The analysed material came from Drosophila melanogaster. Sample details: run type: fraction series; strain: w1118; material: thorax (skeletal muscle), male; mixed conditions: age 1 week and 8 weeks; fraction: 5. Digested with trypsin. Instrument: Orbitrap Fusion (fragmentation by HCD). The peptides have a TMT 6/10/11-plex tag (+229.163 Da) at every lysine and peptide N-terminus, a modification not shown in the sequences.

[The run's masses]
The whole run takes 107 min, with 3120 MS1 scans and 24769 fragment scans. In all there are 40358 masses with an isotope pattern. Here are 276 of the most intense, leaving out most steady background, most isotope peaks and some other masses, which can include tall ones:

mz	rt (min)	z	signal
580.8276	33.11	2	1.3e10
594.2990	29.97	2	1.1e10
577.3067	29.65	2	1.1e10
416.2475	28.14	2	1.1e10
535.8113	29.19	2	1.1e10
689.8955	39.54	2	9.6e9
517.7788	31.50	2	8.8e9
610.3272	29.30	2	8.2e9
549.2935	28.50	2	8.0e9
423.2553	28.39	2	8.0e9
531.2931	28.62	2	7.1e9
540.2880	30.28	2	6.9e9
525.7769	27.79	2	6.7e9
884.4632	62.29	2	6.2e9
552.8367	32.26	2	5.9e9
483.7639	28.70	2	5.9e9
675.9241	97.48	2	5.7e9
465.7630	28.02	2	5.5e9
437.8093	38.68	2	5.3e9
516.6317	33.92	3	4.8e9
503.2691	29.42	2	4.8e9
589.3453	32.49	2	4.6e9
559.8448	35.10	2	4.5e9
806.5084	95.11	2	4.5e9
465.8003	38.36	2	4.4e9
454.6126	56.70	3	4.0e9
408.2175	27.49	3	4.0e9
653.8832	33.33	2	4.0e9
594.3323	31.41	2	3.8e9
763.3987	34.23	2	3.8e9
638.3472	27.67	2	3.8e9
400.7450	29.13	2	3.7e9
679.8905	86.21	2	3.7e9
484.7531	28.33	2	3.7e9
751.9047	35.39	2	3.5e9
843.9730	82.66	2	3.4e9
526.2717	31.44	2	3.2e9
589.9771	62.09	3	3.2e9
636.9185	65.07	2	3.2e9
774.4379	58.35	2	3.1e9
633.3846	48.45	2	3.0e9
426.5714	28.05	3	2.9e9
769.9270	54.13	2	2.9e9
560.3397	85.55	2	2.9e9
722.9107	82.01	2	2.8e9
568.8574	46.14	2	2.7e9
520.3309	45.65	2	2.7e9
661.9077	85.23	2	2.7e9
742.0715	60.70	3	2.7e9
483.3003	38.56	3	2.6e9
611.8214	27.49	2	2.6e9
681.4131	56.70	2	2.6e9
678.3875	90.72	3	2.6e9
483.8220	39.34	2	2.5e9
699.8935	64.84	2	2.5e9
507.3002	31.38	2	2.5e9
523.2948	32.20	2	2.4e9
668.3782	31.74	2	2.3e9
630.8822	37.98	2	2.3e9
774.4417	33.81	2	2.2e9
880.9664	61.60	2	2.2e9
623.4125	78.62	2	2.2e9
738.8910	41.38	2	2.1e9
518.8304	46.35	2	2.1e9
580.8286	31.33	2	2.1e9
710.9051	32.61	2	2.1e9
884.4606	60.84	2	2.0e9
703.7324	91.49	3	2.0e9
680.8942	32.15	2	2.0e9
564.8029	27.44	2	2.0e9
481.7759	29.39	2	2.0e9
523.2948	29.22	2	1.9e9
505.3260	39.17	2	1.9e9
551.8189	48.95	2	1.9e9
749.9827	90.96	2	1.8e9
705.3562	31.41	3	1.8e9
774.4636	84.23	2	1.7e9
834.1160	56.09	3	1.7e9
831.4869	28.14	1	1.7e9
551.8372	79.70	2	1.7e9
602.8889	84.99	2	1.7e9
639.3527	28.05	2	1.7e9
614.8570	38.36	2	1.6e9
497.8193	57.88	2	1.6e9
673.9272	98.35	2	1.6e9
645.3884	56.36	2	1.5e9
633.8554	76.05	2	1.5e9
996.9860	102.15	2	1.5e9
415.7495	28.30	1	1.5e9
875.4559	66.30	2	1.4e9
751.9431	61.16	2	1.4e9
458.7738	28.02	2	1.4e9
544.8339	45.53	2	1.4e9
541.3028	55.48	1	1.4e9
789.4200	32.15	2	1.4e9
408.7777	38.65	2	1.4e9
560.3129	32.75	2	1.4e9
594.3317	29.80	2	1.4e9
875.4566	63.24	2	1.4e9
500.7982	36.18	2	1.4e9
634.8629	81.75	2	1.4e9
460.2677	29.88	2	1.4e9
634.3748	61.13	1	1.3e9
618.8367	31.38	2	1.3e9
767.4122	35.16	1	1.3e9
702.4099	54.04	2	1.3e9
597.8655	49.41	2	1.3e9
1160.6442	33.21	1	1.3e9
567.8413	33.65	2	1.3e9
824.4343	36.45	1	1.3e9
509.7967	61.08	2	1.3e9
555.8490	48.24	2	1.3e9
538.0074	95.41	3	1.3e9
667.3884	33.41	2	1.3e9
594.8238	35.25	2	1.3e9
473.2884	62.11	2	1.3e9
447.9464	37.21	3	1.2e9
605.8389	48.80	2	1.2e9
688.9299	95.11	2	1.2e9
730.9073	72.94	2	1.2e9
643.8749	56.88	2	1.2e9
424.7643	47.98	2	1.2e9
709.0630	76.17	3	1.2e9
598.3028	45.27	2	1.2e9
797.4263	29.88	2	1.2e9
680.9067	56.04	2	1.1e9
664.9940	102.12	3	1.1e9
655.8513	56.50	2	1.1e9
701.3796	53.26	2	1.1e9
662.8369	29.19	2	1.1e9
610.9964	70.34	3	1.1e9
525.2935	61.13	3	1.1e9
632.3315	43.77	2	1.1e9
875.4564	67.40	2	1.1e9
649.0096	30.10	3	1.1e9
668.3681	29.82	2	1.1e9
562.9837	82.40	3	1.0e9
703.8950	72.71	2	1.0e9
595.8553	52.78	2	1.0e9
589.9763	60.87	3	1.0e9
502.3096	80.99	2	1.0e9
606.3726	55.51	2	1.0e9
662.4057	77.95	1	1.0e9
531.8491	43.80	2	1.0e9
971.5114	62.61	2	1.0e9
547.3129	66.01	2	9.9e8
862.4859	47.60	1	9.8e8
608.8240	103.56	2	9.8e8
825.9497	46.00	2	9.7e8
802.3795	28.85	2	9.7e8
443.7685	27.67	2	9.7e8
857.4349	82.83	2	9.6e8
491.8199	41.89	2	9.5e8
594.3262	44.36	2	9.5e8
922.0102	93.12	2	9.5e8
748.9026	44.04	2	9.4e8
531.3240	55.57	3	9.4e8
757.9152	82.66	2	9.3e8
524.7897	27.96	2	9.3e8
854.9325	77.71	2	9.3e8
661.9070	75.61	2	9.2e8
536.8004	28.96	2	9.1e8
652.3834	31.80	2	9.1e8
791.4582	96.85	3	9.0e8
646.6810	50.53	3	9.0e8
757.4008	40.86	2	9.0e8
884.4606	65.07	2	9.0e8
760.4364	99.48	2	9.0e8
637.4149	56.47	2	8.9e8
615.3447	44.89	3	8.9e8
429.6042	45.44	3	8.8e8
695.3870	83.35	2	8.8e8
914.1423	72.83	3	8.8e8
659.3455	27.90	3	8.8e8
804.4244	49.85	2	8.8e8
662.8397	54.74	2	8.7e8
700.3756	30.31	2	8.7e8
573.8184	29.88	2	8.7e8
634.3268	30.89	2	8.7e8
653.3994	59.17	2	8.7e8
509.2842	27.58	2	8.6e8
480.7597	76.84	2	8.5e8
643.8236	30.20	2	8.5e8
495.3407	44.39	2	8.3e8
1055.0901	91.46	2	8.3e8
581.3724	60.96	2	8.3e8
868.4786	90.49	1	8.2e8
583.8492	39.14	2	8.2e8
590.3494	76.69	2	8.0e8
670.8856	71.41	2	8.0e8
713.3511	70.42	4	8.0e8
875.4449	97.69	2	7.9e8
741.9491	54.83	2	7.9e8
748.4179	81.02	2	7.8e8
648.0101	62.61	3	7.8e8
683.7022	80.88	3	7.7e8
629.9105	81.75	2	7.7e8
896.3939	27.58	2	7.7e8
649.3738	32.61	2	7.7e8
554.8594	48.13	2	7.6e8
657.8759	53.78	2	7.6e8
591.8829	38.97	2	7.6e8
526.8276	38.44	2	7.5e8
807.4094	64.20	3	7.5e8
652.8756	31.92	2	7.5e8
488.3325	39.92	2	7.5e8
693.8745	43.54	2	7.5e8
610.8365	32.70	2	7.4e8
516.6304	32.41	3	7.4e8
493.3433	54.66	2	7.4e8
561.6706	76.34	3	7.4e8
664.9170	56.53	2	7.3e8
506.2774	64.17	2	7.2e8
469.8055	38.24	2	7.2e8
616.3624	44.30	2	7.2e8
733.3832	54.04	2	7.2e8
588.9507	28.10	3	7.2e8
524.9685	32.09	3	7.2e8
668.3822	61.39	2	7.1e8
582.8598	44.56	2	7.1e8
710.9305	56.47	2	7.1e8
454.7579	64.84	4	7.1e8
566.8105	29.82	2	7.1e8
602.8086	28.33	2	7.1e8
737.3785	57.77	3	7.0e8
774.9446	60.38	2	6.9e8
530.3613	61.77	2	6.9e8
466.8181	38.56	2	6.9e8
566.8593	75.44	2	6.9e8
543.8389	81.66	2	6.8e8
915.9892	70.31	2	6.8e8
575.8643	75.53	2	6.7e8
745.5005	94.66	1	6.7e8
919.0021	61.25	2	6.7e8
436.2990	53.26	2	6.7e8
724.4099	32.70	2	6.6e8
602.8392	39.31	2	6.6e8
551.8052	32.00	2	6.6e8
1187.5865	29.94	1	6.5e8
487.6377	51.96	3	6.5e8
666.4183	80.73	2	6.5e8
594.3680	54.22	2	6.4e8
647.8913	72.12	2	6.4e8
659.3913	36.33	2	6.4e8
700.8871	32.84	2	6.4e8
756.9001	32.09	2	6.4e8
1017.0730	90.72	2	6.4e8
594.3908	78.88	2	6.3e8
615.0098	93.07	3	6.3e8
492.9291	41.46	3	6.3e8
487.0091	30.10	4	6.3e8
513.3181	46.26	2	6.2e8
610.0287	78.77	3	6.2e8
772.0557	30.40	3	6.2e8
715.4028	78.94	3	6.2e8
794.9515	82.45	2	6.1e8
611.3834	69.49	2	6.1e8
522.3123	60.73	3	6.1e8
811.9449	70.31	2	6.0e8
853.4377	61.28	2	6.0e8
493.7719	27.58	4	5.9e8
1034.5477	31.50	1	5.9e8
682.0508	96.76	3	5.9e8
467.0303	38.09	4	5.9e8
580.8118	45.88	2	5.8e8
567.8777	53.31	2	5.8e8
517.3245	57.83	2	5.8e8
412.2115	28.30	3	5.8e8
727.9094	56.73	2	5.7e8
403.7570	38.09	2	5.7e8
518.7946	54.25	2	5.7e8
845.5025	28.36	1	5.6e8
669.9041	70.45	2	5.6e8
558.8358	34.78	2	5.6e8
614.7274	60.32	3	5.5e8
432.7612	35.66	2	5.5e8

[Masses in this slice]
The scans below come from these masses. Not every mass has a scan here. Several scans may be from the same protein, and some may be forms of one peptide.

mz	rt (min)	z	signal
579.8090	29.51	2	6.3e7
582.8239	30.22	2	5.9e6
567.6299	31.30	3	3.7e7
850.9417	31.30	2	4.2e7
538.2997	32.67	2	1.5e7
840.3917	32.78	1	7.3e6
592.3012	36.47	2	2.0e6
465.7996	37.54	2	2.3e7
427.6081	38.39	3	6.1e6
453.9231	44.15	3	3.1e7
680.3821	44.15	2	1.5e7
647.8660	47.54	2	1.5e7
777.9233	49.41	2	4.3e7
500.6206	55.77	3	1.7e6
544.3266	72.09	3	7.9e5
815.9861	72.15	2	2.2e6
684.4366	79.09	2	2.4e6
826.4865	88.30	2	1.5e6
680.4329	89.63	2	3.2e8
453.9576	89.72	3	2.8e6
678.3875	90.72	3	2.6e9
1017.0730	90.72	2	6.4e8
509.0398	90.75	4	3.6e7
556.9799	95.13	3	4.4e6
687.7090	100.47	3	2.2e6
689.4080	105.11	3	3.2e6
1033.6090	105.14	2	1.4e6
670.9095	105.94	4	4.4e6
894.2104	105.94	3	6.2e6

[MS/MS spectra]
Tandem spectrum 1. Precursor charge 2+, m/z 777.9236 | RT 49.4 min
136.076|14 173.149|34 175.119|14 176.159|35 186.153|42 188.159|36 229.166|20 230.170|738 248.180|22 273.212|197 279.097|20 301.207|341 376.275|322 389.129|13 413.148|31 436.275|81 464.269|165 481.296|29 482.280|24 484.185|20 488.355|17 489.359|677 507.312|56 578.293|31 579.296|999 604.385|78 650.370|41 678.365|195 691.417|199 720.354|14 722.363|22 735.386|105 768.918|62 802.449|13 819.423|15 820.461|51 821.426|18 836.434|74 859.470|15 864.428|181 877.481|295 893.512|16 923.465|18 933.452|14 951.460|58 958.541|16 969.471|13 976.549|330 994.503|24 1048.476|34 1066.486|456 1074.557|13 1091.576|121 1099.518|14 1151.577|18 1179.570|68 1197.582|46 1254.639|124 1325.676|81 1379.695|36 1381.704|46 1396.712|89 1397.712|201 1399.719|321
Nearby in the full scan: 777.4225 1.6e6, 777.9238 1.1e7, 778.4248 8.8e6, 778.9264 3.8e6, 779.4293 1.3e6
Hits: {"AYDVGESDLK": 0.99}
Protein: Uncharacterized protein, isoform A (Dmel\CG33301, Q9VL46)
Annotated peaks: 136.076 -> immonium Y; 230.170 -> cleaved tag; 273.212 -> a1; 279.097 -> internal-YD; 301.207 -> b1; 376.275 -> y1; 389.129 -> internal-GESD; 436.275 -> a2; 464.269 -> b2; 489.359 -> y2; 579.296 -> b3; 604.385 -> y3; 650.370 -> a4; 678.365 -> b4; 691.417 -> y4; 735.386 -> b5; 768.918 -> parent-H2O²⁺; 802.449 -> y5-H2O; 820.461 -> y5; 836.434 -> a6; 859.470 -> y6-H2O; 864.428 -> b6; 877.481 -> y6; 923.465 -> a7; 933.452 -> b7-H2O; 951.460 -> b7; 958.541 -> y7-H2O; 976.549 -> y7; 1048.476 -> b8-H2O; 1066.486 -> b8; 1074.557 -> y8-NH3; 1091.576 -> y8; 1151.577 -> a9; 1179.570 -> b9; 1254.639 -> y9

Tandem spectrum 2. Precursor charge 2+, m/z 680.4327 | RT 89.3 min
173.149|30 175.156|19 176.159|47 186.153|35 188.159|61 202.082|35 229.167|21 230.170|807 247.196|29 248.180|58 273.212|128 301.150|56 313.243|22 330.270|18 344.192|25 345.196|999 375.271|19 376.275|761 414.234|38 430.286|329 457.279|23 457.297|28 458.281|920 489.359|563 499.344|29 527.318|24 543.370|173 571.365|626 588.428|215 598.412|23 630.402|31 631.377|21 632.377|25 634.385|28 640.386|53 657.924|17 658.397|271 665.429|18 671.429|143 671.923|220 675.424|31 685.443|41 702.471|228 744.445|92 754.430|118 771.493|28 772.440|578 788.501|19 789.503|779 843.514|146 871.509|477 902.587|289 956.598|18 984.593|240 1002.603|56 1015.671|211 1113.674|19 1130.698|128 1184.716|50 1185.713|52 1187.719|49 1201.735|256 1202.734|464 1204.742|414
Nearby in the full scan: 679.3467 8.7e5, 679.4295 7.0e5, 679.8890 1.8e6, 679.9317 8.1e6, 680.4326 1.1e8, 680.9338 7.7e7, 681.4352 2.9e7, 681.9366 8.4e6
Hits: {"DLISNVLK": 0.99}
Protein: Fatty acid synthase (FASN1, B7Z001)
Annotated peaks: 202.082 -> internal-SN; 230.170 -> cleaved tag; 301.150 -> internal-SNV; 345.196 -> b1; 376.275 -> y1; 414.234 -> internal-ISNV; 430.286 -> a2; 458.281 -> b2; 489.359 -> y2; 543.370 -> a3; 571.365 -> b3; 588.428 -> y3; 630.402 -> a4; 640.386 -> b4-H2O; 658.397 -> b4; 671.429 -> parent-H2O²⁺; 671.923 -> parent-NH3²⁺; 685.443 -> y4-NH3; 702.471 -> y4; 744.445 -> a5; 754.430 -> b5-H2O; 771.493 -> y5-H2O; 772.440 -> b5; 789.503 -> y5; 843.514 -> a6; 871.509 -> b6; 902.587 -> y6; 956.598 -> a7; 984.593 -> b7; 1015.671 -> y7

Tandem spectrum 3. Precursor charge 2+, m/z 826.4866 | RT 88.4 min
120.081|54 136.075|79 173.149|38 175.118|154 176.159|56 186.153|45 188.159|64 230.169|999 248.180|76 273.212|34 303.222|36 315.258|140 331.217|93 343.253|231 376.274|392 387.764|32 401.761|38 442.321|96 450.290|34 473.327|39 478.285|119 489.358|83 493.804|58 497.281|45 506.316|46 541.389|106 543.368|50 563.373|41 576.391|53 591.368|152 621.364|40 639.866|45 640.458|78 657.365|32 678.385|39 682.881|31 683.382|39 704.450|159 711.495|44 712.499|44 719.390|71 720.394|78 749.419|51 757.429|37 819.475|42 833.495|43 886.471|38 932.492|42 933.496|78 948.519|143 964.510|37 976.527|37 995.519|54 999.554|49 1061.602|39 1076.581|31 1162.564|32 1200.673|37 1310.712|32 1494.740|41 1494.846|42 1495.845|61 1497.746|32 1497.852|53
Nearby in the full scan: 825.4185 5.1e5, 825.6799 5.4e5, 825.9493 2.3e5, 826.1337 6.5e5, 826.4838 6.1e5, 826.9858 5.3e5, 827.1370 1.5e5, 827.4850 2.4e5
Hits: {"TFLIEDQSLK": 0.99}
Protein: Fatty acid synthase (FASN1, B7Z001)
Annotated peaks: 120.081 -> immonium F; 230.169 -> cleaved tag; 303.222 -> a1; 331.217 -> b1; 376.274 -> y1; 450.290 -> a2; 478.285 -> b2; 489.358 -> y2; 563.373 -> a3; 576.391 -> y3; 591.368 -> b3; 704.450 -> b4; 819.475 -> y5; 833.495 -> b5; 948.519 -> b6; 1061.602 -> y7; 1076.581 -> b7

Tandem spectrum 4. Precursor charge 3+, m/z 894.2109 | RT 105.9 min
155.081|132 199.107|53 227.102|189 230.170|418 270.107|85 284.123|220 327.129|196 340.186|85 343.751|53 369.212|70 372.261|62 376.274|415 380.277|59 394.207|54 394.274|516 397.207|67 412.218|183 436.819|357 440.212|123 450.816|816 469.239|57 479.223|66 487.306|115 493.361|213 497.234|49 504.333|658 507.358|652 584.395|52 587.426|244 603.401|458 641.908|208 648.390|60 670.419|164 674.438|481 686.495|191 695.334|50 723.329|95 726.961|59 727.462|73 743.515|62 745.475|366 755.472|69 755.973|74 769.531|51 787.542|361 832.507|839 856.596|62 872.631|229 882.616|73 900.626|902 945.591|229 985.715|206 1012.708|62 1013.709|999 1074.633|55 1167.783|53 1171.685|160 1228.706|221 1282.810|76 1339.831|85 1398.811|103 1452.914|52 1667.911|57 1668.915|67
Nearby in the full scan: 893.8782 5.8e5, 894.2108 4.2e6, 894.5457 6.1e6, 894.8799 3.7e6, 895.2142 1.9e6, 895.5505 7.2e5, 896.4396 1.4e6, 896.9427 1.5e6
Hits: {"KVTLIPGDGIGPEISAAVQK": 0.99}
Protein: Probable isocitrate dehydrogenase [NAD] subunit alpha, mitochondrial (Idh3a, Q9VWH4)
Annotated peaks: 155.081 -> internal-PG; 199.107 -> internal-PE-CO; 227.102 -> internal-PE; 230.170 -> cleaved tag; 270.107 -> internal-PGD; 284.123 -> internal-GPE; 327.129 -> internal-PGDG; 340.186 -> internal-PEI; 343.751 -> b2²⁺; 376.274 -> y1; 394.274 -> b3²⁺; 397.207 -> internal-IGPE; 440.212 -> internal-PGDGI; 450.816 -> b4²⁺; 487.306 -> y2-NH3; 497.234 -> internal-PGDGIG; 504.333 -> y2; 507.358 -> b5²⁺; 584.395 -> b7²⁺; 587.426 -> b1; 603.401 -> y3; 641.908 -> b8²⁺; 670.419 -> b9²⁺; 674.438 -> y4; 686.495 -> b2; 726.961 -> b10²⁺; 727.462 -> b10²⁺+i; 745.475 -> y5; 755.472 -> b11²⁺; 755.973 -> b11²⁺+i; 769.531 -> b3-H2O; 787.542 -> b3; 832.507 -> y6; 872.631 -> a4; 882.616 -> b4-H2O; 900.626 -> b4; 945.591 -> y7; 985.715 -> a5; 1013.709 -> b5; 1074.633 -> y8; 1167.783 -> b7; 1171.685 -> y9; 1228.706 -> y10; 1282.810 -> b8; 1339.831 -> b9; 1398.811 -> y12; 1452.914 -> b10; 1667.911 -> y15; 1668.915 -> y15+i

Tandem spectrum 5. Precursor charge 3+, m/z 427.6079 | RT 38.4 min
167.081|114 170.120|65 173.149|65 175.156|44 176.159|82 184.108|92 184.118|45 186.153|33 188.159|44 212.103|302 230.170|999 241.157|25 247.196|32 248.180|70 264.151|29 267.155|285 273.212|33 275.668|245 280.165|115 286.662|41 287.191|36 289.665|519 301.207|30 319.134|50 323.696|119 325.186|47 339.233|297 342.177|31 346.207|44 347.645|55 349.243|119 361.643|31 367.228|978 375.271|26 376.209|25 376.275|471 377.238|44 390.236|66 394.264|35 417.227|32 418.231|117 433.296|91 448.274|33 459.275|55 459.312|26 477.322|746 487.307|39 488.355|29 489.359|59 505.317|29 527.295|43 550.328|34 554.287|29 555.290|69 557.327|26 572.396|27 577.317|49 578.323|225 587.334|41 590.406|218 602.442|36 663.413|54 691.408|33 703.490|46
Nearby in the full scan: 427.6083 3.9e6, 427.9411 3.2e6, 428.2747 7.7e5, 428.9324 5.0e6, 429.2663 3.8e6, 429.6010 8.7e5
Hits: {"HPNLLTK": 0.85, "HPNLITK": 0.10}
Protein: Uncharacterized protein, isoform A (Dmel\CG33301, Q9VL46) (or a close relative)
Annotated peaks for the first candidate: 184.108 -> internal-PN-CO; 184.118 -> b1²⁺; 212.103 -> internal-PN; 230.170 -> cleaved tag; 287.191 -> y3-NH3²⁺; 289.665 -> b3²⁺; 325.186 -> internal-PNL; 339.233 -> a1; 346.207 -> b4²⁺; 367.228 -> b1; 376.275 -> y1; 459.312 -> y2-H2O; 477.322 -> y2; 550.328 -> a3; 572.396 -> y3-H2O; 578.323 -> b3; 590.406 -> y3; 663.413 -> a4; 691.408 -> b4; 703.490 -> y4

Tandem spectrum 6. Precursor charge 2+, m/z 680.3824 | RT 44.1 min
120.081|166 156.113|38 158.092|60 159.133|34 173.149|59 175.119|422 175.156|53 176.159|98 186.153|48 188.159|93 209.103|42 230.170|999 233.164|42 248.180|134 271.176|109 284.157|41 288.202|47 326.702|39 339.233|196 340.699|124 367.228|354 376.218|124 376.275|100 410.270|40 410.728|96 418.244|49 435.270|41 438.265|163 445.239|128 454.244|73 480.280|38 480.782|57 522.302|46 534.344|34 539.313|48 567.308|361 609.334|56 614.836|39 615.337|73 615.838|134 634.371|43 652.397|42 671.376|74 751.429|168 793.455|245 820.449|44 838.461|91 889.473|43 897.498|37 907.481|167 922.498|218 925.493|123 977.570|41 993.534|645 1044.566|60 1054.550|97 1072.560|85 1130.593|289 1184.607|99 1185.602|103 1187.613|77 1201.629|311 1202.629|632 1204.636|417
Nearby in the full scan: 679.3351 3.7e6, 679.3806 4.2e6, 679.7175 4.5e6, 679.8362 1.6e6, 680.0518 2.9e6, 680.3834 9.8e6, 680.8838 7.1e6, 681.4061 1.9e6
Hits: {"HAEIASSFIR": 0.99}
Protein: GEO11443p1 (UQCR-6.4, Q500Y7)
Annotated peaks: 120.081 -> immonium F; 158.092 -> y1-NH3; 175.119 -> y1; 230.170 -> cleaved tag; 271.176 -> y2-NH3; 288.202 -> y2; 339.233 -> a1; 367.228 -> b1; 376.218 -> b5²⁺; 410.270 -> a2; 410.728 -> b6-H2O²⁺; 418.244 -> y3-NH3; 435.270 -> y3; 438.265 -> b2; 454.244 -> b7-H2O²⁺; 522.302 -> y4; 539.313 -> a3; 567.308 -> b3; 609.334 -> y5; 671.376 -> parent-H2O²⁺; 751.429 -> b5; 793.455 -> y7; 820.449 -> b6-H2O; 838.461 -> b6; 897.498 -> a7; 907.481 -> b7-H2O; 922.498 -> y8; 925.493 -> b7; 993.534 -> y9; 1044.566 -> a8; 1054.550 -> b8-H2O; 1072.560 -> b8

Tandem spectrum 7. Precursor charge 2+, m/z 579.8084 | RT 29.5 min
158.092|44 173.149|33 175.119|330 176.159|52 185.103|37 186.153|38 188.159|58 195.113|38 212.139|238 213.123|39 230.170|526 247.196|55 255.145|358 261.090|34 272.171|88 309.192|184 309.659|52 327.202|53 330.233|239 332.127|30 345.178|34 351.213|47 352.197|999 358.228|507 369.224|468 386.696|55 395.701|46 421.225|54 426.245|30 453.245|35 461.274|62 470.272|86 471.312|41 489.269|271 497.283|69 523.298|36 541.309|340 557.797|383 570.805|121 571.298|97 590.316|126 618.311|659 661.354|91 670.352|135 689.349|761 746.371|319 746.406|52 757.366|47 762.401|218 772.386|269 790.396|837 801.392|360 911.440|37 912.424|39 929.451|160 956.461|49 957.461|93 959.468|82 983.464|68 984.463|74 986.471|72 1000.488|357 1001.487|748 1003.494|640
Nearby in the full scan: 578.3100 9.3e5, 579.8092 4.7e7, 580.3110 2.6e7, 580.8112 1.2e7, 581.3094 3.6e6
Hits: {"QMEATPPR": 0.99}
Protein: CAP, isoform AC (CAP, A0A6M3QH40)
Annotated peaks: 158.092 -> y1-NH3; 175.119 -> y1; 195.113 -> internal-PP; 230.170 -> cleaved tag; 255.145 -> y2-NH3; 261.090 -> internal-ME; 272.171 -> y2; 330.233 -> a1; 332.127 -> internal-MEA; 351.213 -> y3-H2O; 352.197 -> y3-NH3; 358.228 -> b1; 369.224 -> y3; 453.245 -> y4-NH3; 461.274 -> a2; 470.272 -> y4; 489.269 -> b2; 523.298 -> y5-H2O; 541.309 -> y5; 570.805 -> parent-H2O²⁺; 571.298 -> parent-NH3²⁺; 590.316 -> a3; 618.311 -> b3; 661.354 -> a4; 670.352 -> y6; 689.349 -> b4; 762.401 -> a5; 772.386 -> b5-H2O; 790.396 -> b5; 801.392 -> y7

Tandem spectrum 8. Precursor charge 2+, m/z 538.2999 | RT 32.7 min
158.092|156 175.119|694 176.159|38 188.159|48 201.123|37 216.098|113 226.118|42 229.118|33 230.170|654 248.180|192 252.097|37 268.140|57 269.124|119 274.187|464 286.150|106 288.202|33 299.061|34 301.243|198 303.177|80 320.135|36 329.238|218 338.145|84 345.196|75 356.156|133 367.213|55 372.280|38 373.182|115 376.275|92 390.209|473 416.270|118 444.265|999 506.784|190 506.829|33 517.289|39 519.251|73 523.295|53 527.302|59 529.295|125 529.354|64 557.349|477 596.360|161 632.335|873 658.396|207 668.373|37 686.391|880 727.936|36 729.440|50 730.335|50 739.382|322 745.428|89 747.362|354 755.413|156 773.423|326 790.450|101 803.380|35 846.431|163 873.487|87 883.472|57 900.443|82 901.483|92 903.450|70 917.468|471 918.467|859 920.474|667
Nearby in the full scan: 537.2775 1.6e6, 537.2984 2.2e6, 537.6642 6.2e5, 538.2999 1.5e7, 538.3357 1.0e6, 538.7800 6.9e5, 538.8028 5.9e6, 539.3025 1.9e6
Hits: {"VDLESQR": 0.99}
Protein: small monomeric GTPase (Ric, Q8MT34)
Annotated peaks: 158.092 -> y1-NH3; 175.119 -> y1; 201.123 -> internal-DL-CO; 216.098 -> internal-SQ; 229.118 -> internal-DL; 230.170 -> cleaved tag; 286.150 -> y2-NH3; 301.243 -> a1; 303.177 -> y2; 329.238 -> b1; 373.182 -> y3-NH3; 390.209 -> y3; 416.270 -> a2; 444.265 -> b2; 519.251 -> y4; 529.295 -> parent-H2O²⁺; 529.354 -> a3; 557.349 -> b3; 632.335 -> y5; 658.396 -> a4; 686.391 -> b4; 730.335 -> y6-NH3; 745.428 -> a5; 747.362 -> y6; 755.413 -> b5-H2O; 773.423 -> b5; 873.487 -> a6; 883.472 -> b6-H2O; 901.483 -> b6

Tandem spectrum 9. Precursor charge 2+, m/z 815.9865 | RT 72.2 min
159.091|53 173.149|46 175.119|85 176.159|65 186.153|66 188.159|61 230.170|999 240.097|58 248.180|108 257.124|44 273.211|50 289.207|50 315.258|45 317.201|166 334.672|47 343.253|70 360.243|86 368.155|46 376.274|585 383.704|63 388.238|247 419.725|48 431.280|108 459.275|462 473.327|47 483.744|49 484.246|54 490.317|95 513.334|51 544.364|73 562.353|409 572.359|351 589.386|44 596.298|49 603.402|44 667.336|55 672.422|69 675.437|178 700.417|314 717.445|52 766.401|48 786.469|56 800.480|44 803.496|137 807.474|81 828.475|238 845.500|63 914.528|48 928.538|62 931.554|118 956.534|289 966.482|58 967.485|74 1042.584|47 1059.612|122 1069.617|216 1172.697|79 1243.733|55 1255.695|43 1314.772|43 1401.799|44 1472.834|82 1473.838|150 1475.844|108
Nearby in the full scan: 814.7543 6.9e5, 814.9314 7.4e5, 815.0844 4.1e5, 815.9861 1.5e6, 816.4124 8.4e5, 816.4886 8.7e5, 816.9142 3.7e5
Hits: {"SAALQQQLWK": 0.99}
Protein: WW domain-containing oxidoreductase (Wwox, Q9VLU5)
Annotated peaks: 159.091 -> immonium W; 230.170 -> cleaved tag; 257.124 -> internal-QQ; 289.207 -> a1; 317.201 -> b1; 360.243 -> a2; 376.274 -> y1; 388.238 -> b2; 431.280 -> a3; 459.275 -> b3; 544.364 -> a4; 562.353 -> y2; 572.359 -> b4; 672.422 -> a5; 675.437 -> y3; 700.417 -> b5; 786.469 -> y4-NH3; 800.480 -> a6; 803.496 -> y4; 807.474 -> parent-NH3²⁺; 828.475 -> b6; 914.528 -> y5-NH3; 928.538 -> a7; 931.554 -> y5; 956.534 -> b7; 1042.584 -> y6-NH3; 1059.612 -> y6; 1069.617 -> b8; 1172.697 -> y7; 1243.733 -> y8; 1255.695 -> b9; 1314.772 -> y9

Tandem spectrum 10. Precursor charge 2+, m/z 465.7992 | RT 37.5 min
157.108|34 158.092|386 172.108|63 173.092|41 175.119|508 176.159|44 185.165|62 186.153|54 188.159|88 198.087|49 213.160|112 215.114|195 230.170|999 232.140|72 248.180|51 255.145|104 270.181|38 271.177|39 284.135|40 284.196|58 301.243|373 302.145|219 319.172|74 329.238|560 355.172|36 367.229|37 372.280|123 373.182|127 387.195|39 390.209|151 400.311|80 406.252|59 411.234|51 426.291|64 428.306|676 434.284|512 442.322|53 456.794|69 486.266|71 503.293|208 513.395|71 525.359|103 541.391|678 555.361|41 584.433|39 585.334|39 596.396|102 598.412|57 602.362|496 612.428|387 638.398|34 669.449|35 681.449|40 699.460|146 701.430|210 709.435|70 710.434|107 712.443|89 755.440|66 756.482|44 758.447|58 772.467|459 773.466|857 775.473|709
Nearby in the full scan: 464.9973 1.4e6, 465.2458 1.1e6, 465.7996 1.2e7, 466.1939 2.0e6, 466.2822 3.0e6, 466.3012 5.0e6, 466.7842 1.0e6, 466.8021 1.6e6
Hits: {"VVLASGR": 0.95}
Protein: Fatty acid synthase (FASN1, B7Z001)
Annotated peaks: 157.108 -> y1-H2O; 158.092 -> y1-NH3; 175.119 -> y1; 185.165 -> internal-VL-CO; 213.160 -> internal-VL; 215.114 -> y2-NH3; 230.170 -> cleaved tag; 232.140 -> y2; 284.196 -> internal-VLA; 301.243 -> a1; 302.145 -> y3-NH3; 319.172 -> y3; 329.238 -> b1; 373.182 -> y4-NH3; 390.209 -> y4; 400.311 -> a2; 428.306 -> b2; 456.794 -> parent-H2O²⁺; 486.266 -> y5-NH3; 503.293 -> y5; 513.395 -> a3; 541.391 -> b3; 584.433 -> a4; 585.334 -> y6-NH3; 602.362 -> y6; 612.428 -> b4; 681.449 -> b5-H2O; 699.460 -> b5; 756.482 -> b6

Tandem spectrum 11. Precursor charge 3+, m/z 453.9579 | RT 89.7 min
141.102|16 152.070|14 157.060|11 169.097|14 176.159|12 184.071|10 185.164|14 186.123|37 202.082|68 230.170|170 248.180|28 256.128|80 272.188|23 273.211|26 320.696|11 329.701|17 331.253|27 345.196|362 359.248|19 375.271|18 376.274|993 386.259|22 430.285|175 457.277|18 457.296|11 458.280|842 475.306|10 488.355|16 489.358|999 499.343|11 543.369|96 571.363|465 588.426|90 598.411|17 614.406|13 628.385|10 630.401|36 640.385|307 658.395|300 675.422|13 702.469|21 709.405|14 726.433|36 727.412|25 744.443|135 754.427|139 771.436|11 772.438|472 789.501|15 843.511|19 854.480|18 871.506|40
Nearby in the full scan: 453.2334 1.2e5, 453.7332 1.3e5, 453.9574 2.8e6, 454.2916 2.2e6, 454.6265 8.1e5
Same neutral mass as scan 2, at another charge and at about the same time. The peaks in common include scan 2's b4, b5, b6, y1, y2, y3, y4 and y5.
Hits: {"DLISNVLK": 0.99}
Protein: Fatty acid synthase (FASN1, B7Z001)
Annotated peaks: 184.071 -> internal-SN-H2O; 202.082 -> internal-SN; 230.170 -> cleaved tag; 345.196 -> b1; 359.248 -> y1-NH3; 376.274 -> y1; 430.285 -> a2; 458.280 -> b2; 489.358 -> y2; 543.369 -> a3; 571.363 -> b3; 588.426 -> y3; 630.401 -> a4; 640.385 -> b4-H2O; 658.395 -> b4; 702.469 -> y4; 744.443 -> a5; 754.427 -> b5-H2O; 772.438 -> b5; 789.501 -> y5; 843.511 -> a6; 854.480 -> b6-NH3; 871.506 -> b6

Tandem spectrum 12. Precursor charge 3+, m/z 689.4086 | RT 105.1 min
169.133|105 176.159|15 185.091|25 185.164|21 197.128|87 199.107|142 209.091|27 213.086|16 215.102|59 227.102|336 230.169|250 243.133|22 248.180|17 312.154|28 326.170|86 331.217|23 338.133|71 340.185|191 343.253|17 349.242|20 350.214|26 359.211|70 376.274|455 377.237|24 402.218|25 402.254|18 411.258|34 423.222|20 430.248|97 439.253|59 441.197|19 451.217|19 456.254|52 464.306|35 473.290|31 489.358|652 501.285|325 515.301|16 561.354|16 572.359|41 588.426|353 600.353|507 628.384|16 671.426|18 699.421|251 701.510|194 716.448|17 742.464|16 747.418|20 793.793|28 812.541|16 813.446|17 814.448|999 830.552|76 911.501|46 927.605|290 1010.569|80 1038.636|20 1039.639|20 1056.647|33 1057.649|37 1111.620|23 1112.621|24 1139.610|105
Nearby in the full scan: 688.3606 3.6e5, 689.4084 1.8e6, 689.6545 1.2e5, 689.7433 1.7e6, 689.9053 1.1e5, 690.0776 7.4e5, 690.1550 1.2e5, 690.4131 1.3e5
Hits: {"EAAVVDPVEPELVIK": 0.99}
Protein: hydroxyacylglutathione hydrolase (CG4365-RC, H1UUD4)
Annotated peaks: 169.133 -> internal-PV-CO; 185.091 -> internal-DP-CO; 197.128 -> internal-PV; 199.107 -> internal-EP-CO; 209.091 -> internal-EP-H2O; 213.086 -> internal-DP; 215.102 -> internal-VD; 227.102 -> internal-EP; 230.169 -> cleaved tag; 243.133 -> internal-EL; 312.154 -> internal-VDP; 326.170 -> internal-PVE; 331.217 -> a1; 340.185 -> internal-PEL; 359.211 -> b1; 376.274 -> y1; 402.254 -> a2; 423.222 -> internal-PVEP; 430.248 -> b2; 439.253 -> internal-PELV; 441.197 -> internal-DPVE; 464.306 -> y6²⁺; 473.290 -> a3; 489.358 -> y2; 501.285 -> b3; 572.359 -> a4; 588.426 -> y3; 600.353 -> b4; 671.426 -> a5; 699.421 -> b5; 701.510 -> y4; 812.541 -> y5-H2O; 814.448 -> b6; 830.552 -> y5; 911.501 -> b7; 927.605 -> y6; 1010.569 -> b8; 1038.636 -> y7-H2O; 1039.639 -> y7-H2O+i; 1056.647 -> y7; 1057.649 -> y7+i; 1111.620 -> a9; 1112.621 -> a9+i; 1139.610 -> b9

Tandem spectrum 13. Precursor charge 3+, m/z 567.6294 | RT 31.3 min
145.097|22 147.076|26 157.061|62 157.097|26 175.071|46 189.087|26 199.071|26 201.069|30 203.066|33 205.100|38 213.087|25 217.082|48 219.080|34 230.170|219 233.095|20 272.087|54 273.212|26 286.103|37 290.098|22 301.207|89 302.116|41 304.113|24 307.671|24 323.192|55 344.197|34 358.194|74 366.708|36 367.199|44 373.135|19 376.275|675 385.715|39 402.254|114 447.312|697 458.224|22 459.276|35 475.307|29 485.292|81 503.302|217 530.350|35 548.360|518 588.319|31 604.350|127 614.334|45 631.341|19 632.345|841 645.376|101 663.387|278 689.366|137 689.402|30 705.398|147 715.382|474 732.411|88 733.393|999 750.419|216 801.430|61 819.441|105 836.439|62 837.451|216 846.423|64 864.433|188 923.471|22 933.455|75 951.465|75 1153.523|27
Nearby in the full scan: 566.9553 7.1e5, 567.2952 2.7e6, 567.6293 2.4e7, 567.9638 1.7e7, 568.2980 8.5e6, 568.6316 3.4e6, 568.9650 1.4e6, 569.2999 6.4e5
Hits: {"ATTETMSSDTAK": 0.99}
Protein: CAP, isoform AC (CAP, A0A6M3QH40)
Annotated peaks: 147.076 -> internal-SS-CO; 157.061 -> internal-SS-H2O; 175.071 -> internal-SS; 189.087 -> internal-DT-CO; 199.071 -> internal-DT-H2O; 201.069 -> internal-MS-H2O; 203.066 -> internal-SD; 205.100 -> internal-TM-CO; 217.082 -> internal-DT; 219.080 -> internal-MS; 230.170 -> cleaved tag; 233.095 -> internal-TM; 272.087 -> internal-SSD-H2O; 273.212 -> a1; 286.103 -> internal-SDT-H2O; 290.098 -> internal-SSD; 301.207 -> b1; 304.113 -> internal-SDT; 323.192 -> y4-H2O²⁺; 366.708 -> y5-H2O²⁺; 367.199 -> y5-NH3²⁺; 376.275 -> y1; 402.254 -> b2; 447.312 -> y2; 475.307 -> a3; 485.292 -> b3-H2O; 503.302 -> b3; 530.350 -> y3-H2O; 548.360 -> y3; 604.350 -> a4; 614.334 -> b4-H2O; 632.345 -> b4; 645.376 -> y4-H2O; 663.387 -> y4; 705.398 -> a5; 715.382 -> b5-H2O; 732.411 -> y5-H2O; 733.393 -> b5; 750.419 -> y5; 819.441 -> y6-H2O; 836.439 -> a6; 837.451 -> y6; 846.423 -> b6-H2O; 864.433 -> b6; 923.471 -> a7; 933.455 -> b7-H2O; 951.465 -> b7; 1153.523 -> b9

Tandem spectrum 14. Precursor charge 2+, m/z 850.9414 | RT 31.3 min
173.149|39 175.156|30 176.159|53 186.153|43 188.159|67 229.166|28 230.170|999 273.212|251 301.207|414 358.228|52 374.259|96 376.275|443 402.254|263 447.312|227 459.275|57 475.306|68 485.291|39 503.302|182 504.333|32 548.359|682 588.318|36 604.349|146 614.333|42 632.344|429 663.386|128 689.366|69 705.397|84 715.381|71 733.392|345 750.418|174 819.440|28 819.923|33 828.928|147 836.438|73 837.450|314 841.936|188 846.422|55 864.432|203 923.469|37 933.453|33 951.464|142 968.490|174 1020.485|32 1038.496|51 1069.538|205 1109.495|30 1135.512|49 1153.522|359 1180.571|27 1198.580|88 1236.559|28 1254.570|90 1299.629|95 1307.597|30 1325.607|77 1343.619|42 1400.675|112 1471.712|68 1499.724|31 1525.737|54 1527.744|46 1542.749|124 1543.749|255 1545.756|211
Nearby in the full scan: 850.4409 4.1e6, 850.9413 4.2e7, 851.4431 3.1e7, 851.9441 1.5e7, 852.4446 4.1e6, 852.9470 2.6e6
Same neutral mass as scan 13, at another charge and at about the same time. The peaks in common include that scan's b7, b9, y1, y2, y3, y4, y5 and y6.
Hits: {"ATTETMSSDTAK": 0.99}
Protein: CAP, isoform AC (CAP, A0A6M3QH40)
Annotated peaks: 230.170 -> cleaved tag; 273.212 -> a1; 301.207 -> b1; 374.259 -> a2; 376.275 -> y1; 402.254 -> b2; 447.312 -> y2; 475.306 -> a3; 485.291 -> b3-H2O; 503.302 -> b3; 548.359 -> y3; 604.349 -> a4; 614.333 -> b4-H2O; 632.344 -> b4; 663.386 -> y4; 705.397 -> a5; 715.381 -> b5-H2O; 733.392 -> b5; 750.418 -> y5; 819.440 -> y6-H2O; 836.438 -> a6; 837.450 -> y6; 841.936 -> parent-H2O²⁺; 846.422 -> b6-H2O; 864.432 -> b6; 923.469 -> a7; 933.453 -> b7-H2O; 951.464 -> b7; 968.490 -> y7; 1020.485 -> b8-H2O; 1038.496 -> b8; 1069.538 -> y8; 1135.512 -> b9-H2O; 1153.522 -> b9; 1180.571 -> y9-H2O; 1198.580 -> y9; 1236.559 -> b10-H2O; 1254.570 -> b10; 1299.629 -> y10; 1307.597 -> b11-H2O; 1325.607 -> b11; 1400.675 -> y11

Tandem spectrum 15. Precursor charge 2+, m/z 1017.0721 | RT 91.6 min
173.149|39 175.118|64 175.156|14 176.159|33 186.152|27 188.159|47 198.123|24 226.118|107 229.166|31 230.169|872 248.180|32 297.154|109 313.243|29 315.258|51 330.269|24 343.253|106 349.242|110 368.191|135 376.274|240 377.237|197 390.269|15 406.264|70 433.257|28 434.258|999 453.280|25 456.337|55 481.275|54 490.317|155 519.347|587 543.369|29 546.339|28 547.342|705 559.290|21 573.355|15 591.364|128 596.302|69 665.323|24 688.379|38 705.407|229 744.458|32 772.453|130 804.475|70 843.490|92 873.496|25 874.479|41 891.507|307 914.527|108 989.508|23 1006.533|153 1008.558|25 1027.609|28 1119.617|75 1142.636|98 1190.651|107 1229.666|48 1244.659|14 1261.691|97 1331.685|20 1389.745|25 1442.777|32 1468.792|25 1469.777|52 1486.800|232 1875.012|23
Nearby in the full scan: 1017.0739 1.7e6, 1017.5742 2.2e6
Hits: {"FGIPQAAIDSVNTNK": 0.99}
Protein: Probable isocitrate dehydrogenase [NAD] subunit alpha, mitochondrial (Idh3a, Q9VWH4)
Annotated peaks: 198.123 -> internal-PQ-CO; 226.118 -> internal-PQ; 230.169 -> cleaved tag; 297.154 -> internal-PQA; 349.242 -> a1; 368.191 -> internal-PQAA; 376.274 -> y1; 377.237 -> b1; 406.264 -> a2; 434.258 -> b2; 481.275 -> internal-PQAAI; 490.317 -> y2; 519.347 -> a3; 547.342 -> b3; 573.355 -> y3-H2O; 591.364 -> y3; 596.302 -> internal-PQAAID; 688.379 -> y4-NH3; 705.407 -> y4; 744.458 -> a5; 772.453 -> b5; 804.475 -> y5; 843.490 -> b6; 873.496 -> y6-H2O; 874.479 -> y6-NH3; 891.507 -> y6; 914.527 -> b7; 989.508 -> y7-NH3; 1006.533 -> y7; 1008.558 -> parent-NH3²⁺; 1027.609 -> b8; 1119.617 -> y8; 1142.636 -> b9; 1190.651 -> y9; 1229.666 -> b10; 1244.659 -> y10-NH3; 1261.691 -> y10; 1389.745 -> y11; 1442.777 -> b12; 1468.792 -> y12-H2O; 1469.777 -> y12-NH3; 1486.800 -> y12

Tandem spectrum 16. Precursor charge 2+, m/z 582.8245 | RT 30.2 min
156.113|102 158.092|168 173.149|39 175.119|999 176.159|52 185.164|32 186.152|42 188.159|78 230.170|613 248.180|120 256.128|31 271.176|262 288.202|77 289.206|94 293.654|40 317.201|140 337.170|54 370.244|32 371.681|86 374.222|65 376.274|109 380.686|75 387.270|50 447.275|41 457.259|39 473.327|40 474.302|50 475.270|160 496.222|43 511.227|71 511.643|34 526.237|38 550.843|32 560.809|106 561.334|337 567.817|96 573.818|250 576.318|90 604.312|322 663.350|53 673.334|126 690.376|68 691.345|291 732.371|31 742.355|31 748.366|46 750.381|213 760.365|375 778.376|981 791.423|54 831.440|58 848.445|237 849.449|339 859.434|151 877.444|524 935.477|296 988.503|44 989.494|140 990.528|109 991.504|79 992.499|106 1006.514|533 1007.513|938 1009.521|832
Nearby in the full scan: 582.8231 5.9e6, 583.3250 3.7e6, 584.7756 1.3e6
Hits: {"SGTESSVLR": 0.99}
Protein: Tyrosine-protein phosphatase 10D (Ptp10D, P35992)
Annotated peaks: 158.092 -> y1-NH3; 175.119 -> y1; 230.170 -> cleaved tag; 271.176 -> y2-NH3; 288.202 -> y2; 289.206 -> a1; 317.201 -> b1; 370.244 -> y3-NH3; 374.222 -> b2; 387.270 -> y3; 447.275 -> a3; 457.259 -> b3-H2O; 474.302 -> y4; 475.270 -> b3; 561.334 -> y5; 573.818 -> parent-H2O²⁺; 576.318 -> a4; 604.312 -> b4; 663.350 -> a5; 673.334 -> b5-H2O; 690.376 -> y6; 691.345 -> b5; 750.381 -> a6; 760.365 -> b6-H2O; 778.376 -> b6; 791.423 -> y7; 848.445 -> y8; 849.449 -> a7; 859.434 -> b7-H2O; 877.444 -> b7; 990.528 -> b8

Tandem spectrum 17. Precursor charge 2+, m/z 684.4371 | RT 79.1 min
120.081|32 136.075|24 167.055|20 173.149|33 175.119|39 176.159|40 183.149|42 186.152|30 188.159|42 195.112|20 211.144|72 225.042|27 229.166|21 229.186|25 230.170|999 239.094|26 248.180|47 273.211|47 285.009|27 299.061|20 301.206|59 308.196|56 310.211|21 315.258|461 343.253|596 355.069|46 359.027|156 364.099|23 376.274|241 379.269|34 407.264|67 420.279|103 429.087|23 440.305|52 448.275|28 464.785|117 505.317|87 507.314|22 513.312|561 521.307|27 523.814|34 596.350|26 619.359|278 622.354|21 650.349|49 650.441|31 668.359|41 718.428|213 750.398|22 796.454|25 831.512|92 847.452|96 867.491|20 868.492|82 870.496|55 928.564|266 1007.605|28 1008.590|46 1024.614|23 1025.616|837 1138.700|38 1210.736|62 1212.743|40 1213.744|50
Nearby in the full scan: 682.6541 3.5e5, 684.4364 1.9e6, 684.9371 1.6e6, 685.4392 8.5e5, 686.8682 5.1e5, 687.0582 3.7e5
Hits: {"LPPLVNEK": 0.99}
Protein: Neither inactivation nor afterpotential protein C (ninaC, P10676)
Annotated peaks: 183.149 -> internal-PL-CO; 195.112 -> internal-PP; 211.144 -> internal-PL; 230.170 -> cleaved tag; 308.196 -> internal-PPL; 310.211 -> internal-PLV; 315.258 -> a1; 343.253 -> b1; 376.274 -> y1; 407.264 -> internal-PPLV; 440.305 -> b2; 464.785 -> y6²⁺; 505.317 -> y2; 513.312 -> y7²⁺; 521.307 -> internal-PPLVN; 619.359 -> y3; 650.349 -> internal-PPLVNE; 650.441 -> b4; 718.428 -> y4; 831.512 -> y5; 928.564 -> y6; 1007.605 -> y7-H2O; 1008.590 -> y7-NH3; 1025.616 -> y7

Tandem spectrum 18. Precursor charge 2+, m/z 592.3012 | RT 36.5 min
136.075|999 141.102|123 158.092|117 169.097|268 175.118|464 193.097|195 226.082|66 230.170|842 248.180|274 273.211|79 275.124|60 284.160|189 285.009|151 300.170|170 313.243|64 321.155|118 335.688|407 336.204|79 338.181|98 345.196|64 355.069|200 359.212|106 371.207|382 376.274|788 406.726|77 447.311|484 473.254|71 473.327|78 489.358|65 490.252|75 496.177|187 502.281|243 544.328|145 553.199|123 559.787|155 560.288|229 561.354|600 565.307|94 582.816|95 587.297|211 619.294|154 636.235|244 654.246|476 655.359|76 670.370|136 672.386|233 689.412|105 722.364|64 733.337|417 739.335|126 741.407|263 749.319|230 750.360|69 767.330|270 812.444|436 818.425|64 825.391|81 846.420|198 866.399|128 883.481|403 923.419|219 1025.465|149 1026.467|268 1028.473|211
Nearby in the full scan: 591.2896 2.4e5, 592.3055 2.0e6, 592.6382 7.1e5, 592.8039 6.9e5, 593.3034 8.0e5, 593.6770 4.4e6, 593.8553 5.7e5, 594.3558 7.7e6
Hits: {"EMENIYR": 0.99}
Protein: Intermembrane lipid transfer protein Vps13D (Vps13D, Q9VU08)
Annotated peaks: 136.075 -> immonium Y; 158.092 -> y1-NH3; 175.118 -> y1; 230.170 -> cleaved tag; 321.155 -> y2-NH3; 338.181 -> y2; 359.212 -> b1; 490.252 -> b2; 565.307 -> y4; 619.294 -> b3; 733.337 -> b4; 818.425 -> a5; 825.391 -> y6; 846.420 -> b5

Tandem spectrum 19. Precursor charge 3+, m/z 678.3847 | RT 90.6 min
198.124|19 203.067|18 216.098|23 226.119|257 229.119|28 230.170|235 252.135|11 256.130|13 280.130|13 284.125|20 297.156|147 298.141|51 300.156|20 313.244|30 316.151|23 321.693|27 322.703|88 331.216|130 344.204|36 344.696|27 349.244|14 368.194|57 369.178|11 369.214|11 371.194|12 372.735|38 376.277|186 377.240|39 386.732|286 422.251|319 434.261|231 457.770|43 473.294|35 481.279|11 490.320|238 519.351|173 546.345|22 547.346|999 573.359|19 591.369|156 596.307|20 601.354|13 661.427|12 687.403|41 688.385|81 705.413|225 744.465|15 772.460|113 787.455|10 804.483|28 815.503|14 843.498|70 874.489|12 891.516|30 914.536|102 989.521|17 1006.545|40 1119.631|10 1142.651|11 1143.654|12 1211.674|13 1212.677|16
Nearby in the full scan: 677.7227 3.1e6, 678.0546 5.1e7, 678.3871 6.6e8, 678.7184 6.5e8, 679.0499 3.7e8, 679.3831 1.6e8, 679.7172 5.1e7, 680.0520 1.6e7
The same neutral mass as scan 15, in a different charge state. The peaks in common include scan 15's y1, y2, y3, y4, y5, y6, y7 and y8.
Hits: {"FGIPQAAIDSVNTNK": 0.99}
Protein: Probable isocitrate dehydrogenase [NAD] subunit alpha, mitochondrial (Idh3a, Q9VWH4)
Annotated peaks: 198.124 -> internal-PQ-CO; 203.067 -> internal-DS; 216.098 -> internal-NT; 226.119 -> internal-PQ; 229.119 -> internal-ID; 230.170 -> cleaved tag; 297.156 -> internal-PQA; 298.141 -> internal-IDS-H2O; 300.156 -> internal-AID; 316.151 -> internal-IDS; 344.204 -> y4-H2O²⁺; 344.696 -> y4-NH3²⁺; 349.244 -> a1; 368.194 -> internal-PQAA; 371.194 -> internal-AAID; 376.277 -> y1; 377.240 -> b1; 434.261 -> b2; 473.294 -> y2-NH3; 481.279 -> internal-PQAAI; 490.320 -> y2; 519.351 -> a3; 547.346 -> b3; 573.359 -> y3-H2O; 591.369 -> y3; 596.307 -> internal-PQAAID; 687.403 -> y4-H2O; 688.385 -> y4-NH3; 705.413 -> y4; 744.465 -> a5; 772.460 -> b5; 787.455 -> y5-NH3; 804.483 -> y5; 815.503 -> a6; 843.498 -> b6; 874.489 -> y6-NH3; 891.516 -> y6; 914.536 -> b7; 989.521 -> y7-NH3; 1006.545 -> y7; 1119.631 -> y8; 1142.651 -> b9; 1143.654 -> b9+i; 1211.674 -> b10-H2O; 1212.677 -> b10-H2O+i

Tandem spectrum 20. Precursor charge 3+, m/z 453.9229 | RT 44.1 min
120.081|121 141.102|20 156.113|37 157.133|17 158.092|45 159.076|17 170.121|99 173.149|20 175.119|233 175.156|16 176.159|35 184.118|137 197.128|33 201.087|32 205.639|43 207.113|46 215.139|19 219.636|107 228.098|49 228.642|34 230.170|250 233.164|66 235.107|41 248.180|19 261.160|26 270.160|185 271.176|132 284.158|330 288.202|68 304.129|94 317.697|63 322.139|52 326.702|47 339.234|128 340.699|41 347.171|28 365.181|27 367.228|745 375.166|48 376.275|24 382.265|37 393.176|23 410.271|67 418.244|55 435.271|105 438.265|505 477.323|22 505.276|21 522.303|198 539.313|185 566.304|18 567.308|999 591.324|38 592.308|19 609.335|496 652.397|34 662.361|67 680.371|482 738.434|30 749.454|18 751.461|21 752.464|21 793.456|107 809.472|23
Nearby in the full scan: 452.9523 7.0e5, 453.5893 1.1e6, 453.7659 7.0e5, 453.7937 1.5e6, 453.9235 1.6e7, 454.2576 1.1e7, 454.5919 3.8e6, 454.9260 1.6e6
The same neutral mass as scan 6, in a different charge state and at about the same time. Recurring here: scan 6's b2, b3, y1, y2, y3, y4, y5 and y7.
Hits: {"HAEIASSFIR": 0.99}
Protein: GEO11443p1 (UQCR-6.4, Q500Y7)
Annotated peaks: 120.081 -> immonium F; 158.092 -> y1-NH3; 159.076 -> internal-AS; 175.119 -> y1; 184.118 -> b1²⁺; 201.087 -> internal-AE; 207.113 -> internal-SF-CO; 219.636 -> b2²⁺; 230.170 -> cleaved tag; 233.164 -> internal-FI-CO; 235.107 -> internal-SF; 261.160 -> internal-FI; 271.176 -> y2-NH3; 284.158 -> b3²⁺; 288.202 -> y2; 304.129 -> internal-SSF-H2O; 322.139 -> internal-SSF; 339.234 -> a1; 340.699 -> b4²⁺; 367.228 -> b1; 393.176 -> internal-ASSF; 410.271 -> a2; 418.244 -> y3-NH3; 435.271 -> y3; 438.265 -> b2; 505.276 -> y4-NH3; 522.303 -> y4; 539.313 -> a3; 567.308 -> b3; 591.324 -> y5-H2O; 592.308 -> y5-NH3; 609.335 -> y5; 662.361 -> y6-H2O; 680.371 -> y6; 793.456 -> y7

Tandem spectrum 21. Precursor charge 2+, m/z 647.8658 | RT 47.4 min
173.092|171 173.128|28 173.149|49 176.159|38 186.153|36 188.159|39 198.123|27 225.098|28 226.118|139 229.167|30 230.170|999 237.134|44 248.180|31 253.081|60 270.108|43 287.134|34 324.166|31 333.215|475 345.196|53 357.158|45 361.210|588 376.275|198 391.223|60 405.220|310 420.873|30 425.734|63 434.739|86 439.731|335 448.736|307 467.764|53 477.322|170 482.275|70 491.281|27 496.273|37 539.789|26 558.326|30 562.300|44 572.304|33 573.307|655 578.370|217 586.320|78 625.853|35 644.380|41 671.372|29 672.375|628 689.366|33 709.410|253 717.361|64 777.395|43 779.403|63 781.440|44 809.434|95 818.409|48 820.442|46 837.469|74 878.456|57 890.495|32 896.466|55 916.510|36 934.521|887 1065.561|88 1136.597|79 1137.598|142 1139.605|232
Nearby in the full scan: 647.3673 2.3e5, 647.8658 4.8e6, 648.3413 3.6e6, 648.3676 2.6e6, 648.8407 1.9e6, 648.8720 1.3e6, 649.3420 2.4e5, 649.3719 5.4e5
Hits: {"MPQMTTK": 0.99}
Protein: Mitochondrial import inner membrane translocase subunit TIM14 (Tim14, Q9VTJ8)
Annotated peaks: 230.170 -> cleaved tag; 333.215 -> a1; 357.158 -> internal-PQM; 361.210 -> b1; 376.275 -> y1; 467.764 -> y6²⁺; 477.322 -> y2; 558.326 -> a3; 578.370 -> y3; 586.320 -> b3; 689.366 -> a4; 709.410 -> y4; 717.361 -> b4; 818.409 -> b5; 820.442 -> y5-NH3; 837.469 -> y5; 916.510 -> y6-H2O; 934.521 -> y6

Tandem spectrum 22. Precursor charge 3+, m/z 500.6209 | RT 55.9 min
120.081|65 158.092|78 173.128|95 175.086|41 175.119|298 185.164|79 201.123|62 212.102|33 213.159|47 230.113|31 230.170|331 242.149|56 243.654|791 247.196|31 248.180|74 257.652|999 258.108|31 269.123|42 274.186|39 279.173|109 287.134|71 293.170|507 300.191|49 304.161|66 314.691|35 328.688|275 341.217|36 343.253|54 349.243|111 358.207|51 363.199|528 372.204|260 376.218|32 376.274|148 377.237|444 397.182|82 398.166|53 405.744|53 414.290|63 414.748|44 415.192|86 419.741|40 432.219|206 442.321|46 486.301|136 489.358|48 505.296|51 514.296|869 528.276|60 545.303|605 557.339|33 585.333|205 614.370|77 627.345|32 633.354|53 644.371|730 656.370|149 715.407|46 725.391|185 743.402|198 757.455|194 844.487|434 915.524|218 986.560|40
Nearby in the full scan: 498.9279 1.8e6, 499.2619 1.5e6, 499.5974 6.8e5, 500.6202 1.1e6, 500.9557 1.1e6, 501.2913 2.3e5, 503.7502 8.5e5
Hits: {"FHAASIVLQER": 0.99}
Protein: Uncharacterized protein, isoform A (Dmel\CG33301, Q9VL46)
Annotated peaks: 120.081 -> immonium F; 158.092 -> y1-NH3; 173.128 -> internal-SI-CO; 175.119 -> y1; 185.164 -> internal-IV-CO; 201.123 -> internal-SI; 212.102 -> internal-AAS-H2O; 213.159 -> internal-IV; 230.113 -> internal-AAS; 230.170 -> cleaved tag; 242.149 -> internal-LQ; 257.652 -> b2²⁺; 258.108 -> internal-QE; 287.134 -> y2-NH3; 293.170 -> b3²⁺; 300.191 -> internal-SIV; 304.161 -> y2; 328.688 -> b4²⁺; 341.217 -> internal-VLQ; 349.243 -> a1; 363.199 -> b5-H2O²⁺; 372.204 -> b5²⁺; 377.237 -> b1; 415.192 -> y3-NH3; 419.741 -> b6-H2O²⁺; 432.219 -> y3; 486.301 -> a2; 514.296 -> b2; 528.276 -> y4-NH3; 545.303 -> y4; 557.339 -> a3; 585.333 -> b3; 627.345 -> y5-NH3; 644.371 -> y5; 656.370 -> b4; 715.407 -> a5; 725.391 -> b5-H2O; 743.402 -> b5; 757.455 -> y6; 844.487 -> y7; 915.524 -> y8; 986.560 -> y9

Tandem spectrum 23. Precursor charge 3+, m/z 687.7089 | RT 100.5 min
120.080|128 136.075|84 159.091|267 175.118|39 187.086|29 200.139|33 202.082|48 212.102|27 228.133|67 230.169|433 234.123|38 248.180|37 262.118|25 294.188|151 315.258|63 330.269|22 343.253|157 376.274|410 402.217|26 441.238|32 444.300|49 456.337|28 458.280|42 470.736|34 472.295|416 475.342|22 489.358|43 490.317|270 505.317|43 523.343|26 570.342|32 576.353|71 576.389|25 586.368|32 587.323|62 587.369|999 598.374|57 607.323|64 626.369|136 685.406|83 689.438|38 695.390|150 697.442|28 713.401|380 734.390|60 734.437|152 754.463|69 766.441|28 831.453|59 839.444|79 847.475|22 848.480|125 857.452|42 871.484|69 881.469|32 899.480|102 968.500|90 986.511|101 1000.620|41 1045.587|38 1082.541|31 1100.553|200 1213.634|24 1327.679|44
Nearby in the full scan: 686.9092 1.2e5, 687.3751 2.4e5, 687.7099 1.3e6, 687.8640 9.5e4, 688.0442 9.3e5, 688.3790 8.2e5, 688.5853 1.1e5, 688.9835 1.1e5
Hits: {"LEPGSWSNLNFPNK": 0.99}
Protein: Cysteine and histidine-rich domain-containing protein morgana (mora, Q9VCC0)
Annotated peaks: 120.080 -> immonium F; 159.091 -> immonium W; 200.139 -> internal-NL-CO; 202.082 -> internal-SN; 212.102 -> internal-PN; 228.133 -> internal-NL; 230.169 -> cleaved tag; 234.123 -> internal-NF-CO; 262.118 -> internal-NF; 294.188 -> y3²⁺; 315.258 -> a1; 343.253 -> b1; 376.274 -> y1; 444.300 -> a2; 472.295 -> b2; 490.317 -> y2; 570.342 -> y3-NH3; 587.369 -> y3; 598.374 -> a4; 626.369 -> b4; 685.406 -> a5; 695.390 -> b5-H2O; 713.401 -> b5; 734.437 -> y4; 831.453 -> y5-NH3; 848.480 -> y5; 871.484 -> a6; 881.469 -> b6-H2O; 899.480 -> b6; 968.500 -> b7-H2O; 986.511 -> b7; 1082.541 -> b8-H2O; 1100.553 -> b8; 1213.634 -> b9; 1327.679 -> b10

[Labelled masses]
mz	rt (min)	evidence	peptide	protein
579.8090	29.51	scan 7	QMEATPPR	CAP
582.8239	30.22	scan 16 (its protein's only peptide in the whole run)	SGTESSVLR	Ptp10D (rests on one peptide)
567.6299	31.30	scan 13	ATTETMSSDTAK	CAP
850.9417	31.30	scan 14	ATTETMSSDTAK	CAP
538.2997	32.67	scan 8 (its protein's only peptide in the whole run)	VDLESQR	Ric (rests on one peptide)
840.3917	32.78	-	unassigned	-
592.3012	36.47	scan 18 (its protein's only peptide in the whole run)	EMENIYR	Vps13D (rests on one peptide)
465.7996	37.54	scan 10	VVLASGR	FASN1
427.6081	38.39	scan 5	HPNLLTK	Uncharacterized protein, isoform A (Q9VL46) (or a close relative)
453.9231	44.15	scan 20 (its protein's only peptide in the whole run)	HAEIASSFIR	UQCR-6.4 (rests on one peptide)
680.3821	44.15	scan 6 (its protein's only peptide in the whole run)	HAEIASSFIR	UQCR-6.4 (rests on one peptide)
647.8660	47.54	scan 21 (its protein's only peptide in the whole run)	MPQMTTK	Tim14 (rests on one peptide)
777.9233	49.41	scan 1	AYDVGESDLK	Uncharacterized protein, isoform A (Q9VL46)
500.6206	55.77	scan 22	FHAASIVLQER	Uncharacterized protein, isoform A (Q9VL46)
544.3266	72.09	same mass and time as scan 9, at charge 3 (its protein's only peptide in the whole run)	SAALQQQLWK	Wwox (rests on one peptide)
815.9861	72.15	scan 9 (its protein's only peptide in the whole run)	SAALQQQLWK	Wwox (rests on one peptide)
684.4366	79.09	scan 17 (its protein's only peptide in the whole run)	LPPLVNEK	ninaC (rests on one peptide)
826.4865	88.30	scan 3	TFLIEDQSLK	FASN1
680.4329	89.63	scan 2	DLISNVLK	FASN1
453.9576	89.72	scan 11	DLISNVLK	FASN1
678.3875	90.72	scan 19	FGIPQAAIDSVNTNK	Idh3a
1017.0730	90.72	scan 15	FGIPQAAIDSVNTNK	Idh3a
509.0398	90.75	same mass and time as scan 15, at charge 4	FGIPQAAIDSVNTNK	Idh3a
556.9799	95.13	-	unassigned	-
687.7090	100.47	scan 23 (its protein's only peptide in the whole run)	LEPGSWSNLNFPNK	mora (rests on one peptide)
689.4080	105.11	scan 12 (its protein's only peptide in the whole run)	EAAVVDPVEPELVIK	hydroxyacylglutathione hydrolase (H1UUD4) (rests on one peptide)
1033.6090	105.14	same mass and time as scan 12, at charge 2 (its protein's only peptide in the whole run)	EAAVVDPVEPELVIK	hydroxyacylglutathione hydrolase (H1UUD4) (rests on one peptide)
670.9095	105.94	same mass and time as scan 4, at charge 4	KVTLIPGDGIGPEISAAVQK	Idh3a
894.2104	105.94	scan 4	KVTLIPGDGIGPEISAAVQK	Idh3a

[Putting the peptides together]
- Scans 1, 5 and 22: 3 peptides of Uncharacterized protein, isoform A (Dmel\CG33301, Q9VL46). These scans cover residues 161-178 and 235-244 of its 407 residues. 1 of the peptides could also come from a close relative.
- Scans 2, 3, 10 and 11: 3 peptides of Fatty acid synthase (FASN1, B7Z001). These scans cover residues 562-568, 1528-1535 and 2520-2529 of its 2540 residues.
- Scans 4, 15 and 19: 2 peptides of Probable isocitrate dehydrogenase [NAD] subunit alpha, mitochondrial (Idh3a, Q9VWH4). These scans cover residues 49-68 and 94-108 of its 377 residues.
- Scans 7, 13 and 14: 2 peptides of CAP, isoform AC (CAP, A0A6M3QH40). These scans cover residues 1147-1158 and 1399-1406 of its 2568 residues.